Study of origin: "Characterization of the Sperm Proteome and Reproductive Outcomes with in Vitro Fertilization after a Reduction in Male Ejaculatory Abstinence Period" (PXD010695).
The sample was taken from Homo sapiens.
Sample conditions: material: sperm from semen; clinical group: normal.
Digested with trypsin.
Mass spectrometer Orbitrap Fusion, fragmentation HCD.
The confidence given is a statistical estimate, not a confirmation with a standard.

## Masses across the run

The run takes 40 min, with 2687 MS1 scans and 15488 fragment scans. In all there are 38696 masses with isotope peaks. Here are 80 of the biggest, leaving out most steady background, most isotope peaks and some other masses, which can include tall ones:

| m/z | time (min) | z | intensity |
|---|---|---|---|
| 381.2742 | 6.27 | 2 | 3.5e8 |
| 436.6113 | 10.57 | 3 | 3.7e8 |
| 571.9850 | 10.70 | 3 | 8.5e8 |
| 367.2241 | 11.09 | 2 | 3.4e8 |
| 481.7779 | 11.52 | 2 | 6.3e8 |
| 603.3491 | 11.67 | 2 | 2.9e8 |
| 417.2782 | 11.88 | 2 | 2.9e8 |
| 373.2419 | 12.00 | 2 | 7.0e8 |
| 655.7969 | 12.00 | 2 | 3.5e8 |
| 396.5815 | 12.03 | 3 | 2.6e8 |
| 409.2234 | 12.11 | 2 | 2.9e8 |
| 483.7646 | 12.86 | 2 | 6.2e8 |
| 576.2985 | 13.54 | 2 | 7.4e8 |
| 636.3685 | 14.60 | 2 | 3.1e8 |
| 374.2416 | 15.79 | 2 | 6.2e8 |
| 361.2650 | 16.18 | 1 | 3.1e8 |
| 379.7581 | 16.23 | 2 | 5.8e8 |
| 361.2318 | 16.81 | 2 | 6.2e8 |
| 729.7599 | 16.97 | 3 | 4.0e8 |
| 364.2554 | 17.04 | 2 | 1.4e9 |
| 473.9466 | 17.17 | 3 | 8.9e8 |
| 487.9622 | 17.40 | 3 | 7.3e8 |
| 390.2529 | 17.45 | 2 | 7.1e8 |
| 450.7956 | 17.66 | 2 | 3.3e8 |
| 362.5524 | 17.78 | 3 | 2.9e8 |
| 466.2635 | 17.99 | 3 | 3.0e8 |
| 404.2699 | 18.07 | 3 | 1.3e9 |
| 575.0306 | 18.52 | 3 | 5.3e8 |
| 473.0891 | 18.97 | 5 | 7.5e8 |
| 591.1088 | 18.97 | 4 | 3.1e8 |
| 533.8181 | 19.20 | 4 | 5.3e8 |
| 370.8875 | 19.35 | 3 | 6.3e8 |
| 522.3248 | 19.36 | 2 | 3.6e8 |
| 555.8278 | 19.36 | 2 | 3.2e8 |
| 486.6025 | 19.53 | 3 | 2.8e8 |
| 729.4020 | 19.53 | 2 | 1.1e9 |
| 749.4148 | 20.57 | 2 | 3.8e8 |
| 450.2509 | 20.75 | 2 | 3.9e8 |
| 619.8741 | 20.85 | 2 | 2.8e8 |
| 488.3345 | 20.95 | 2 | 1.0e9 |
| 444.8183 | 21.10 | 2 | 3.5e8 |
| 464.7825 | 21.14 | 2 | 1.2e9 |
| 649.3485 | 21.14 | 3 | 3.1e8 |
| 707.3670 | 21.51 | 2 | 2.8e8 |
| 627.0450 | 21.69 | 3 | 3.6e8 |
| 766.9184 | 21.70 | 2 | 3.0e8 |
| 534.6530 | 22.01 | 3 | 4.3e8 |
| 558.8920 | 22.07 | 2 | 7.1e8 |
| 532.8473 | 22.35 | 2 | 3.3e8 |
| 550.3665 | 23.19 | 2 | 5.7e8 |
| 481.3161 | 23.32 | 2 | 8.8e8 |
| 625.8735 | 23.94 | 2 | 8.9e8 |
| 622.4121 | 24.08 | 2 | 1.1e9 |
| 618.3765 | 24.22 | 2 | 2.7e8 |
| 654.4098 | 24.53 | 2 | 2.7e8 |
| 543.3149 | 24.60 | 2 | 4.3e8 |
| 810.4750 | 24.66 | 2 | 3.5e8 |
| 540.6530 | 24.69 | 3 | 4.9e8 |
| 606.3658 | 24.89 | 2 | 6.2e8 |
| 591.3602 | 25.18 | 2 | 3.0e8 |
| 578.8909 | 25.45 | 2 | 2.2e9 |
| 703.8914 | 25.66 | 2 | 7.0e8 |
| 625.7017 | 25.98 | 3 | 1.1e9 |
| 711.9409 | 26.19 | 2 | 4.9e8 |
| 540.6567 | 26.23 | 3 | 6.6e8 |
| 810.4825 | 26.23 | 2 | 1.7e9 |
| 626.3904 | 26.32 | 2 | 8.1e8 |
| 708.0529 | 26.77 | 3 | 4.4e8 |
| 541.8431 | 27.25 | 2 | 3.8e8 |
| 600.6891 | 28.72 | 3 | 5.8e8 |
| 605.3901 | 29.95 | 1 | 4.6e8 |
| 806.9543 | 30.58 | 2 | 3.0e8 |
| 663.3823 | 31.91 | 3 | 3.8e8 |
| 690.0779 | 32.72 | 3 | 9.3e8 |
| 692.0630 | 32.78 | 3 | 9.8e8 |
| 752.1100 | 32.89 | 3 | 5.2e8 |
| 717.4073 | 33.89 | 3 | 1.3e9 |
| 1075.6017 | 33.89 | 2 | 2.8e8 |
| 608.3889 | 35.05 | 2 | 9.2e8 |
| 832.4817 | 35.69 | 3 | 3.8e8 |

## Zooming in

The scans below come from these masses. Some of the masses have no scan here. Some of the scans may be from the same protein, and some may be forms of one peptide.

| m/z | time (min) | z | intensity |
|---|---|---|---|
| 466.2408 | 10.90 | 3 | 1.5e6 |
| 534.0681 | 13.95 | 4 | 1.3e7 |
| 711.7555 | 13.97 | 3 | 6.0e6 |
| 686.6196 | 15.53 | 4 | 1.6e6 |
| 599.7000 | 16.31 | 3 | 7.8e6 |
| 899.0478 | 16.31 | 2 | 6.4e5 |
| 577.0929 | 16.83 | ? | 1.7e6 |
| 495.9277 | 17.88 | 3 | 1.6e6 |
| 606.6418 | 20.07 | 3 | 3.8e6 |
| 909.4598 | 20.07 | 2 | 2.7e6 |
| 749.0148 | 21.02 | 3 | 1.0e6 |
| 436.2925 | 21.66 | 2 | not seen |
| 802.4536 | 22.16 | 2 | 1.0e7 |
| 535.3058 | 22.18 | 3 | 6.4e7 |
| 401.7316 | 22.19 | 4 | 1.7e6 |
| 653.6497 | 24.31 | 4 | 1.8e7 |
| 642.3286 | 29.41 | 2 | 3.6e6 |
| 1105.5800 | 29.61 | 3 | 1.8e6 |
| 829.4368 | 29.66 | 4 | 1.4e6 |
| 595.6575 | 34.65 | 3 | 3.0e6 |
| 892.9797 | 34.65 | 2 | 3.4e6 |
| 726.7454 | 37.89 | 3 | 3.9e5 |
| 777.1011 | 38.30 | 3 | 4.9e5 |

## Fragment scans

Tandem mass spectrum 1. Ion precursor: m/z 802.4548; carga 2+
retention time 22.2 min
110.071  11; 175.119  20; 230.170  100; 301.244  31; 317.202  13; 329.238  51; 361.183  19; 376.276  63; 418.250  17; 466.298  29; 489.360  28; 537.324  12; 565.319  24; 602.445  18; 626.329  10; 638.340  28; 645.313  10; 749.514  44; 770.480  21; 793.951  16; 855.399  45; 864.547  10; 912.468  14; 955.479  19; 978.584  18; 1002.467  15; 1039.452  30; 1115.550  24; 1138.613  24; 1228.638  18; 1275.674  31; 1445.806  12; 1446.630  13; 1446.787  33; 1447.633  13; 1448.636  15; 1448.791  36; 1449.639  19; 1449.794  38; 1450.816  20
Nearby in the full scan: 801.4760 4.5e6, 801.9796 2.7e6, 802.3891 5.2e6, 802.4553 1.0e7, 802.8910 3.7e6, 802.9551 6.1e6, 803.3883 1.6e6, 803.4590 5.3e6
Best candidate: [TMT6plex]-VHC[Carbamidomethyl]NDFLIK[TMT6plex]
Confidence: secure, 99%
Assignments:
110.071 imm. H
230.170 whole tag
301.244 a1
329.238 b1
376.276 y1
466.298 b2
489.360 y2
602.445 y3
626.329 b3
638.340 y8 2+
749.514 y4
793.951 parent-NH3 2+
855.399 b5
864.547 y5
978.584 y6
1002.467 b6
1115.550 b7
1138.613 y7
1228.638 b8
1275.674 y8
Probably mixed in: [TMT6plex]-STFPSYMAEGER, charge 2, m/z 802.39; its peaks: y1 175.119, y3 361.183, b2 418.250, b3 565.319, b6 912.468, y9 1039.452

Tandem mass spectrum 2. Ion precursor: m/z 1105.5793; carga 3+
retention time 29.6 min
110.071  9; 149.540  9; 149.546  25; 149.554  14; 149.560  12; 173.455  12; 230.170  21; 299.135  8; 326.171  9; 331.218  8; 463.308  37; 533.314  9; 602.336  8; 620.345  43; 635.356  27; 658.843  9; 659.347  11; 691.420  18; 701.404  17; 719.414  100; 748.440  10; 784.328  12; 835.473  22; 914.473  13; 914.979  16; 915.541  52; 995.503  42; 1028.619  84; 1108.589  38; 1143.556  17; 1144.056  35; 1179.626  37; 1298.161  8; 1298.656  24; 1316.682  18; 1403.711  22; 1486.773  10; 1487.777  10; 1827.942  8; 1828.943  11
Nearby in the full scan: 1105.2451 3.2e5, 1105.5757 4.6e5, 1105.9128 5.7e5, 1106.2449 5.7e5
Best candidate: [TMT6plex]-TTTSVPVLPNSC[Carbamidomethyl]PLDVSHAIC[Carbamidomethyl]SIGDSK[TMT6plex] with an M+1 precursor
Confidence: secure, 99%
Assignments:
110.071 imm. H
230.170 whole tag
299.135 int PNS
326.171 int PLD
331.218 b1
463.308 y2
533.314 b3
602.336 b4-H2O
620.345 b4
635.356 y4
658.843 y10 2+
659.347 y10 2+ 13C
691.420 a5
701.404 b5-H2O
719.414 b5
748.440 y5
835.473 y6
914.473 y15 2+
914.979 y15 2+ 13C
915.541 b7
995.503 y7
1028.619 b8
1108.589 y8
1143.556 y19 2+
1144.056 y19 2+ 13C
1179.626 y9
1298.161 y22 2+
1298.656 y22 2+ 13C
1316.682 y10
1403.711 y11
1486.773 b12
1487.777 b12 13C
1827.942 y15
1828.943 y15 13C

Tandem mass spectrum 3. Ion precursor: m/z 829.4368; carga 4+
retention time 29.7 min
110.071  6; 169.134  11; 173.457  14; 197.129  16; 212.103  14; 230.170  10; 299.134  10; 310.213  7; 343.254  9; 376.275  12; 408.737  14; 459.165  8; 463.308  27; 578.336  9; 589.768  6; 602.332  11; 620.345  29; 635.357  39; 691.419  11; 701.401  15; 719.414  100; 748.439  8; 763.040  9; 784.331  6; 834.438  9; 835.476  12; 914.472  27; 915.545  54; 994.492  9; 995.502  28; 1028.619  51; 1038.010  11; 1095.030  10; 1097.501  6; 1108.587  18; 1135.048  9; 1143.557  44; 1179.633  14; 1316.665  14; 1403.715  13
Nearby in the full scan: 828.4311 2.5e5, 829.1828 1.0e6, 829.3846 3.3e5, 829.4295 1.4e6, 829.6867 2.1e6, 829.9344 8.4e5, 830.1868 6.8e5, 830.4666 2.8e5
Best candidate: [TMT6plex]-TTTSVPVLPNSC[Carbamidomethyl]PLDVSHAIC[Carbamidomethyl]SIGDSK[TMT6plex] with an M+1 precursor
Confidence: secure, 99%
Assignments:
110.071 imm. H
169.134 int VP-CO
197.129 int VP
212.103 int PN
230.170 whole tag
299.134 int PNS
310.213 int PVL
376.275 y1
459.165 int PNSC[Carbamidomethyl]
463.308 y2
578.336 y3
602.332 b4-H2O
620.345 b4
635.357 y4
691.419 a5
701.401 b5-H2O
719.414 b5
748.439 y5
835.476 y6
914.472 y15 2+
994.492 y16 2+
995.502 y7
1028.619 b8
1038.010 y17 2+
1095.030 y18 2+
1108.587 y8
1135.048 y19-NH3 2+
1143.557 y19 2+
1179.633 y9
1403.715 y11

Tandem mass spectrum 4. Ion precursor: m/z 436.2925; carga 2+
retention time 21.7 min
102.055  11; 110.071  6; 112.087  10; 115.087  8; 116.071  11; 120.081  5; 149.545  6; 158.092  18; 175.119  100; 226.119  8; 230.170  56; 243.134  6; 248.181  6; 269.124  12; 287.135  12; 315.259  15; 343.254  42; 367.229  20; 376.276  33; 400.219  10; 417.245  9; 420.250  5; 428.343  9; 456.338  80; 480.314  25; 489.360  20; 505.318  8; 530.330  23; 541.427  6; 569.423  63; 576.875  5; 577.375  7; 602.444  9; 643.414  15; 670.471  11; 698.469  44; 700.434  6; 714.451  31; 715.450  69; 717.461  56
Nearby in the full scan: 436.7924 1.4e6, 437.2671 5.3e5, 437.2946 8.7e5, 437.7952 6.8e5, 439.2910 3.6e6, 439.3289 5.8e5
Best candidate: no confident match

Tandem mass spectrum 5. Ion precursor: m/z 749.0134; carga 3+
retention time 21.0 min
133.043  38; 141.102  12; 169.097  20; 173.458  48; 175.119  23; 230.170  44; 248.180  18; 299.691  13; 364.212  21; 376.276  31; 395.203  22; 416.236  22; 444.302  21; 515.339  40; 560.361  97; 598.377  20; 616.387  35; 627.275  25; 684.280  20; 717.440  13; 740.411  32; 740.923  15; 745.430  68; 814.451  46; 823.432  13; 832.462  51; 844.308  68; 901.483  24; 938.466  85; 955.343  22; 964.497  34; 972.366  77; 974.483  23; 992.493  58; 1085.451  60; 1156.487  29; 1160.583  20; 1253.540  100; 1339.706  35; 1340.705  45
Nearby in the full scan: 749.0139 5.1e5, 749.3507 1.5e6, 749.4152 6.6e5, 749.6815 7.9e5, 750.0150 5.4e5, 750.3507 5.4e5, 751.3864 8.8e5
Best candidate: [TMT6plex]-TIATESC[Carbamidomethyl]PALQC[Carbamidomethyl]C[Carbamidomethyl]EGYR
Confidence: secure, 99%
Assignments:
133.043 imm. C(cam)
141.102 int PA-CO
169.097 int PA
175.119 y1
230.170 whole tag
395.203 y3
444.302 b2
515.339 b3
598.377 b4-H2O
616.387 b4
627.275 y10 2+
684.280 y5
717.440 a5
745.430 b5
814.451 b6-H2O
832.462 b6
844.308 y6
955.343 y7-NH3
964.497 a7
972.366 y7
974.483 b7-H2O
992.493 b7
1085.451 y8
1156.487 y9
1160.583 b9
1253.540 y10

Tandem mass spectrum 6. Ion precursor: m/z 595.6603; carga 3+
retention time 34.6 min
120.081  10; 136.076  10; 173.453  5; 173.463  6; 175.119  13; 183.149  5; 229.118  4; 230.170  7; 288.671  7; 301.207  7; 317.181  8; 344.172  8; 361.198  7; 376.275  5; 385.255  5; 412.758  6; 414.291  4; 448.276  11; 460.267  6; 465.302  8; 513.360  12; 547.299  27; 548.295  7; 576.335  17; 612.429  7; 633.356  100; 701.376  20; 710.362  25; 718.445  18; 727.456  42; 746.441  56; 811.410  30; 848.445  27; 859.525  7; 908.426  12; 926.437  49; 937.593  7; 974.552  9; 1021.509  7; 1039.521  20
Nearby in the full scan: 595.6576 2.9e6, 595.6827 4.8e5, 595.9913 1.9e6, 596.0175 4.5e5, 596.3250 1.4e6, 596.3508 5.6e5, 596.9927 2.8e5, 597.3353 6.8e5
Best candidate: [TMT6plex]-AFQGLLDTYSVWR
Confidence: probable, 90%
Assignments:
120.081 imm. F
136.076 imm. Y
175.119 y1
229.118 int LD
230.170 whole tag
301.207 b1
344.172 y2-NH3
361.198 y2
448.276 b2
460.267 y3
547.299 y4
576.335 b3
633.356 b4
710.362 y5
718.445 a5
746.441 b5
811.410 y6
859.525 b6
908.426 y7-H2O
926.437 y7
974.552 b7
1021.509 y8-H2O
1039.521 y8
Probably mixed in: [TMT6plex]-LAVVDPLFGMQPIR, charge 3, m/z 595.68; its peaks: y3 385.255, b2 414.291, b3 513.360, b4 612.429, y6 701.376, b5 727.456, y7 848.445, b7 937.593

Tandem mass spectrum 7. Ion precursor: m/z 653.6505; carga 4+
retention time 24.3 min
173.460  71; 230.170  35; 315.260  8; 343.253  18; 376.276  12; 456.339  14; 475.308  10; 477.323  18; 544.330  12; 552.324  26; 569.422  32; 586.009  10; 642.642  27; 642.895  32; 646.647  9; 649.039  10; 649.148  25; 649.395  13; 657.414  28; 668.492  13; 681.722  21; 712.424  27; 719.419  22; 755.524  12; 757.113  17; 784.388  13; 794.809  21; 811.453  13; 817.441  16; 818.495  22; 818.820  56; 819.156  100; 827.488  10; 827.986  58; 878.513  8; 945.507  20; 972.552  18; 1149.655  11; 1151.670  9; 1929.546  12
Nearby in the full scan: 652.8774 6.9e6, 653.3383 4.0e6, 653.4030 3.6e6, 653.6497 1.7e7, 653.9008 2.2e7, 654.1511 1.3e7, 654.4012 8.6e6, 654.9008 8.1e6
Best candidate: no reliable match

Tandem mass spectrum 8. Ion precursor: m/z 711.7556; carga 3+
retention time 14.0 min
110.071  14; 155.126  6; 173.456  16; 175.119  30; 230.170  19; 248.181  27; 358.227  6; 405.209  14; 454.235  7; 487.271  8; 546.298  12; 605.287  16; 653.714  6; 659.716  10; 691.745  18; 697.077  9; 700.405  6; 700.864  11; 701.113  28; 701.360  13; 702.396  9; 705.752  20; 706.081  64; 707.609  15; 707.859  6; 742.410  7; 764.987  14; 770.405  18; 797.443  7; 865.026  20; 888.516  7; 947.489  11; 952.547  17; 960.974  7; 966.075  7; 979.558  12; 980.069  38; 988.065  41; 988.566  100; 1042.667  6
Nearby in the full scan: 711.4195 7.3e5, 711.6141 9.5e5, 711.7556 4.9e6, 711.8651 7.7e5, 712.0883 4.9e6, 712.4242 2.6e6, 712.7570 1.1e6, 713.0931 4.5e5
Best candidate: [TMT6plex]-QK[TMT6plex]VVEK[TMT6plex]EAETER
Confidence: probable, 90%
Assignments:
175.119 y1
230.170 whole tag
358.227 b1
405.209 y3
546.298 y7 2+
605.287 y5
705.752 parent-H2O 3+
706.081 parent-NH3 3+
764.987 b7 2+
865.026 b9 2+
888.516 y11 2+
980.069 b11 2+
1042.667 b5

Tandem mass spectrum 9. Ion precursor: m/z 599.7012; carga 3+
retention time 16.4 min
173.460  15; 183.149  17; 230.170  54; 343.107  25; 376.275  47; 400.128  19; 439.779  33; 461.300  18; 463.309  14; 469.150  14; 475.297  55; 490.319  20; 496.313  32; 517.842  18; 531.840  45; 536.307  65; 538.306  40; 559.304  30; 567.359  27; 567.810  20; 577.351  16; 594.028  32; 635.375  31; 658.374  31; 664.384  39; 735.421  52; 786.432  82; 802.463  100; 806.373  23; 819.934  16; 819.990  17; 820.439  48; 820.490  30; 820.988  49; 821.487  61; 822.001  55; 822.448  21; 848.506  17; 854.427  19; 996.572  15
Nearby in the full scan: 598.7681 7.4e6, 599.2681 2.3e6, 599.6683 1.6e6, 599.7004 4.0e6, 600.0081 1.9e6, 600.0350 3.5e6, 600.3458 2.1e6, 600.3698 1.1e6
Best candidate: [TMT6plex]-K[TMT6plex]YQAIASNSK[TMT6plex]
Confidence: secure, 99%
Assignments:
230.170 whole tag
376.275 y1
439.779 b3 2+
463.309 y2
475.297 b4 2+
531.840 b5 2+
567.359 b6 2+
577.351 y3
594.028 parent-NH3 3+
664.384 y4
735.421 y5
848.506 y6
Probably mixed in: [TMT6plex]-SQGGVQPIPSQGGK[TMT6plex], charge 3, m/z 600.01; its peaks: y3 490.319, b4 559.304, b5 658.374, b6 786.432, y6 802.463, b8 996.572

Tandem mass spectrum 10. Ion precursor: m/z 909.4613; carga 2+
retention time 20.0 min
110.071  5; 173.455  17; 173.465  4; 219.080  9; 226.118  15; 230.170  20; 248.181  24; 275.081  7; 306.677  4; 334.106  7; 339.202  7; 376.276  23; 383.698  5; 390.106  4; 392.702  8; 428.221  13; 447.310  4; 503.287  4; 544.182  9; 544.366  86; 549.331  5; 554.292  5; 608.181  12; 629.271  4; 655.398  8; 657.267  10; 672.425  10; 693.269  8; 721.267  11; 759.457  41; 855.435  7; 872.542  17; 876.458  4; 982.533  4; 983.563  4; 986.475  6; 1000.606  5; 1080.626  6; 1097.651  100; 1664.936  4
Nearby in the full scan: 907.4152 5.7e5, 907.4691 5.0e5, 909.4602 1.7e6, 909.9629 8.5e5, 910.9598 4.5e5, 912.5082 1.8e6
Best candidate: M[Oxidation]ADC[Carbamidomethyl]GGLPQISQPAK[TMT6plex]
Confidence: secure, 99%
Assignments:
219.080 b2
226.118 int PQ
230.170 whole tag
275.081 int C[Carbamidomethyl]GG
334.106 b3
339.202 int LPQ
376.276 y1
390.106 int DC[Carbamidomethyl]GG
447.310 y2
544.182 b6-CH4SO
544.366 y3
549.331 y8 2+
554.292 int PQISQ
608.181 b6
655.398 y4-NH3
657.267 b7-CH4SO
672.425 y4
693.269 a7
721.267 b7
759.457 y5
872.542 y6
1000.606 y7
1080.626 y8-NH3
1097.651 y8

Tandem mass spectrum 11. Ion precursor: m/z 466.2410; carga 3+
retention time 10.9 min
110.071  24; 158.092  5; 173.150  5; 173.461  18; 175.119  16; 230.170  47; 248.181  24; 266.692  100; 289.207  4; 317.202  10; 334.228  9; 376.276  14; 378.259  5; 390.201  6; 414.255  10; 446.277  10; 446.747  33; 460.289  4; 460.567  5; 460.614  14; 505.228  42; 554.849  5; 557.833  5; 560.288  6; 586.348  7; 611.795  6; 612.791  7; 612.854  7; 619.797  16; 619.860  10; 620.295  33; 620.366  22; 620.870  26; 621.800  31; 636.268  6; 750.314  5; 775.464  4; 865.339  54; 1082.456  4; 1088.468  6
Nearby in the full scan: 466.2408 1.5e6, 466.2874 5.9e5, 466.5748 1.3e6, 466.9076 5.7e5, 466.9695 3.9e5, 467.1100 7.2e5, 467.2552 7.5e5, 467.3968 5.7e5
Best candidate: [TMT6plex]-C[Carbamidomethyl]DMNDK[TMT6plex]R
Confidence: secure, 99%
Assignments:
158.092 y1-NH3
175.119 y1
230.170 whole tag
266.692 y2 2+
390.201 b1
446.747 y5 2+
460.567 parent-NH3 3+
505.228 b2
611.795 b6 2+
636.268 b3
750.314 b4
865.339 b5

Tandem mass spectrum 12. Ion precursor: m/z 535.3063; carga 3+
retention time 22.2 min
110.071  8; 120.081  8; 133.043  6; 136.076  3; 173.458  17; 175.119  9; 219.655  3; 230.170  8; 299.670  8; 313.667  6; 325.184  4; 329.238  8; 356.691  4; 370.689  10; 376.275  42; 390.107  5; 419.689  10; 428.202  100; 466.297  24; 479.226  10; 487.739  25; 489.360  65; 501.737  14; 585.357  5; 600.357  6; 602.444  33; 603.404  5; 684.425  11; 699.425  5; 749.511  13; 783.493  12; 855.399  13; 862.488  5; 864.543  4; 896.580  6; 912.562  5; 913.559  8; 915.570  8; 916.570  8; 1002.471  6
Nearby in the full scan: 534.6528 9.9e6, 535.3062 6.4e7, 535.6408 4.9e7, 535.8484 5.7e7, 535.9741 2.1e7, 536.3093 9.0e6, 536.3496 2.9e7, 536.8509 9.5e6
The same neutral mass as scan 1, in a different charge state and at about the same time. Shared peaks include that scan's b2, b5, b6, y1, y2, y3, y4 and y5.
Best candidate: [TMT6plex]-VHC[Carbamidomethyl]NDFLIK[TMT6plex]
Confidence: secure, 99%
Assignments:
110.071 imm. H
120.081 imm. F
133.043 imm. C(cam)
230.170 whole tag
313.667 b3 2+
329.238 b1
370.689 b4 2+
376.275 y1
390.107 int C[Carbamidomethyl]ND
419.689 b5-NH3 2+
428.202 b5 2+
466.297 b2
489.360 y2
501.737 b6 2+
602.444 y3
749.511 y4
855.399 b5
864.543 y5
1002.471 b6
Probably mixed in: [TMT6plex]-GNALVVLR, charge 2, m/z 535.85; its peaks: y1 175.119, b4 585.357, b5 684.425, b6 783.493, b7 896.580

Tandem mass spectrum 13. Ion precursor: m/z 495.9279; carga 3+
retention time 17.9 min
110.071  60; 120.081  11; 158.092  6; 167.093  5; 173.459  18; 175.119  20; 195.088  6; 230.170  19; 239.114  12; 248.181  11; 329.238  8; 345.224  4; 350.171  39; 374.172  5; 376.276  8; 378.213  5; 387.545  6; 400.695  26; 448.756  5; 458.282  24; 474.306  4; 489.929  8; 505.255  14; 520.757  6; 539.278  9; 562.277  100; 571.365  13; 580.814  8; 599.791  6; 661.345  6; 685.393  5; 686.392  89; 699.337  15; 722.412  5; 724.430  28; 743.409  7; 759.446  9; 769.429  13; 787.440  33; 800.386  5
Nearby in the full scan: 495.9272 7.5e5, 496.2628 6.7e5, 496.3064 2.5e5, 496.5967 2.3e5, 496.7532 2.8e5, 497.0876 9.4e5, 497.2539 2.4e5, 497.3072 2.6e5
Best candidate: [TMT6plex]-VELDTHGC[Carbamidomethyl]GLR
Confidence: secure, 99%
Assignments:
110.071 imm. H
158.092 y1-NH3
167.093 int HG-CO
175.119 y1
195.088 int HG
230.170 whole tag
239.114 int TH
329.238 b1
345.224 y3
350.171 y6 2+
400.695 y7 2+
458.282 b2
489.929 parent-H2O 3+
505.255 y4
562.277 y5
571.365 b3
599.791 b9 2+
686.392 b4
699.337 y6
759.446 a5
769.429 b5-H2O
787.440 b5
800.386 y7

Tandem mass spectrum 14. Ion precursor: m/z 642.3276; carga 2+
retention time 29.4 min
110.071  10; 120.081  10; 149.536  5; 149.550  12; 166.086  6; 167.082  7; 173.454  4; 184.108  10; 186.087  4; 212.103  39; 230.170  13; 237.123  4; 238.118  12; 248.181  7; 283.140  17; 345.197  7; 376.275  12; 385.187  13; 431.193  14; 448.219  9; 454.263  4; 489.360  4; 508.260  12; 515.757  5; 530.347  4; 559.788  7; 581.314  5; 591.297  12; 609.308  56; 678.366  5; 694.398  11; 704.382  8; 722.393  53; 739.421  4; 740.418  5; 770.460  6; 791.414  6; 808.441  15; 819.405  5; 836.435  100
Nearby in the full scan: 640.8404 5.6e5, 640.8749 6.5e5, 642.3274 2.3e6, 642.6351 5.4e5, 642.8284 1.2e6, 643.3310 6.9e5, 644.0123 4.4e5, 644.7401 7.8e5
Best candidate: [TMT6plex]-DYTINPNAF
Confidence: secure, 99%
Assignments:
120.081 imm. F
166.086 y1
184.108 int NP-CO
186.087 int NA
212.103 int NP
230.170 whole tag
237.123 y2
283.140 int PNA
345.197 b1
431.193 y4-NH3
448.219 y4
508.260 b2
581.314 a3
591.297 b3-H2O
609.308 b3
694.398 a4
704.382 b4-H2O
722.393 b4
808.441 a5
819.405 b5-NH3
836.435 b5

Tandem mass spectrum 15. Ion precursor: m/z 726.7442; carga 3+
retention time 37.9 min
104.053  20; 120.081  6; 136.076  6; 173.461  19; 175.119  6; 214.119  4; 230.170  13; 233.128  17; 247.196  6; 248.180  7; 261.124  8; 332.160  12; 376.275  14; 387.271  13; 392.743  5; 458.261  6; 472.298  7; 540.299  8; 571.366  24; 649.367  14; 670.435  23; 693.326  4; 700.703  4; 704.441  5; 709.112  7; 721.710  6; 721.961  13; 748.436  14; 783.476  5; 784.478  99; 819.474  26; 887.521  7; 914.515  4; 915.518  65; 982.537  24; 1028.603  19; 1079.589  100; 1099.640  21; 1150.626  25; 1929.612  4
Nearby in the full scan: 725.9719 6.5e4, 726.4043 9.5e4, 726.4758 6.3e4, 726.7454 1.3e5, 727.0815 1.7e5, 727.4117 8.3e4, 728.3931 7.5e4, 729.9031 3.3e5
Best candidate: [TMT6plex]-IEVVNMLAPYAVFDIVR
Confidence: secure, 99%
Assignments:
104.053 imm. M
120.081 imm. F
136.076 imm. Y
175.119 y1
214.119 int VN
230.170 whole tag
233.128 int PY-CO
261.124 int PY
332.160 int APY
387.271 y3
472.298 b2
540.299 y9 2+
571.366 b3
649.367 y5
670.435 b4
693.326 int PYAVFD
748.436 y6
784.478 b5
819.474 y7
887.521 a6
915.518 b6
982.537 y8
1028.603 b7
1079.589 y9
1099.640 b8
1150.626 y10

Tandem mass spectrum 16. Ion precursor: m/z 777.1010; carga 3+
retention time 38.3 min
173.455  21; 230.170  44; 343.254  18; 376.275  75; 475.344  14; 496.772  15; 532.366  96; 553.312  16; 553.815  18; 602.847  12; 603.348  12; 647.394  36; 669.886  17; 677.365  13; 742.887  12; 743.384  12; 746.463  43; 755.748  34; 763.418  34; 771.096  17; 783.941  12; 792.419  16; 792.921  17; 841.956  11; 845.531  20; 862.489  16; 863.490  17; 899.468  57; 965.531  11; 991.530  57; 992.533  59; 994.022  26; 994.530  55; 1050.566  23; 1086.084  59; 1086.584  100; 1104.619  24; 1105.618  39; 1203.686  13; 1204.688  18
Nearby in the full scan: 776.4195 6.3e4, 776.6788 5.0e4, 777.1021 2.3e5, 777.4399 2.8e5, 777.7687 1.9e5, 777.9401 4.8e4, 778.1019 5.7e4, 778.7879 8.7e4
Best candidate: unidentified

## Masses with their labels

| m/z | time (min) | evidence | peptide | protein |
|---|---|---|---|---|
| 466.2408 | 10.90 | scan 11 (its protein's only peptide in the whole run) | [TMT6plex]-C[Carbamidomethyl]DMNDK[TMT6plex]R | RAB8B (rests on one peptide) |
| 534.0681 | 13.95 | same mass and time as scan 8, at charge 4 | [TMT6plex]-QK[TMT6plex]VVEK[TMT6plex]EAETER | ERLIN1 (or a close relative) |
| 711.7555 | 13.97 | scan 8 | [TMT6plex]-QK[TMT6plex]VVEK[TMT6plex]EAETER | ERLIN1 (or a close relative) |
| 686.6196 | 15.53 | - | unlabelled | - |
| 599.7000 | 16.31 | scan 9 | [TMT6plex]-K[TMT6plex]YQAIASNSK[TMT6plex] | ERLIN1 |
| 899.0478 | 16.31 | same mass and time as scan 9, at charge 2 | [TMT6plex]-K[TMT6plex]YQAIASNSK[TMT6plex] | ERLIN1 |
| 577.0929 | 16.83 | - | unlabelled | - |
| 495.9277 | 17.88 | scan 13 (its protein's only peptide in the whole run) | [TMT6plex]-VELDTHGC[Carbamidomethyl]GLR | VPS11 (rests on one peptide) |
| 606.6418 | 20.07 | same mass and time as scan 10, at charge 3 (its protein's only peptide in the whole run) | M[Oxidation]ADC[Carbamidomethyl]GGLPQISQPAK[TMT6plex] | NDRG1 (rests on one peptide) |
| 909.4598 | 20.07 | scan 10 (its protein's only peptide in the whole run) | M[Oxidation]ADC[Carbamidomethyl]GGLPQISQPAK[TMT6plex] | NDRG1 (rests on one peptide) |
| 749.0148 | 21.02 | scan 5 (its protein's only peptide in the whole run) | [TMT6plex]-TIATESC[Carbamidomethyl]PALQC[Carbamidomethyl]C[Carbamidomethyl]EGYR | FAM24B (rests on one peptide) |
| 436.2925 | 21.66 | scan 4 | unlabelled | - |
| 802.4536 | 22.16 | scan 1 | [TMT6plex]-VHC[Carbamidomethyl]NDFLIK[TMT6plex] | CCIN |
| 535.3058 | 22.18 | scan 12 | [TMT6plex]-VHC[Carbamidomethyl]NDFLIK[TMT6plex] | CCIN |
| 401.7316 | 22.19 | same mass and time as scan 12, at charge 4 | [TMT6plex]-VHC[Carbamidomethyl]NDFLIK[TMT6plex] | CCIN |
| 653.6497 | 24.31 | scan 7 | unlabelled | - |
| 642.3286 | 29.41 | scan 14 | [TMT6plex]-DYTINPNAF | CCIN |
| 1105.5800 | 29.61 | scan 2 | [TMT6plex]-TTTSVPVLPNSC[Carbamidomethyl]PLDVSHAIC[Carbamidomethyl]SIGDSK[TMT6plex] with an M+1 precursor | CCIN |
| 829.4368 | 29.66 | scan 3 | [TMT6plex]-TTTSVPVLPNSC[Carbamidomethyl]PLDVSHAIC[Carbamidomethyl]SIGDSK[TMT6plex] with an M+1 precursor | CCIN |
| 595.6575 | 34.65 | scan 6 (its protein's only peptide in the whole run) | [TMT6plex]-AFQGLLDTYSVWR | NAPRT (rests on one peptide) |
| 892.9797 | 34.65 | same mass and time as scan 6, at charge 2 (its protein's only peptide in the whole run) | [TMT6plex]-AFQGLLDTYSVWR | NAPRT (rests on one peptide) |
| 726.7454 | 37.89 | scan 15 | [TMT6plex]-IEVVNMLAPYAVFDIVR | ERLIN1 |
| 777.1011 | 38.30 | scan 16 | unlabelled | - |

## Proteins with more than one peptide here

- Scans 1, 2, 3, 12 and 14: 3 peptides of Calicin (CCIN, Q13939). These scans cover residues 118-126, 500-526 and 543-551 of its 588 residues.
- Scans 8, 9 and 15: 3 peptides of Erlin-1 (ERLIN1, O75477). These scans cover residues 91-107, 202-213 and 287-296 of its 348 residues. 1 of the peptides could also come from a close relative.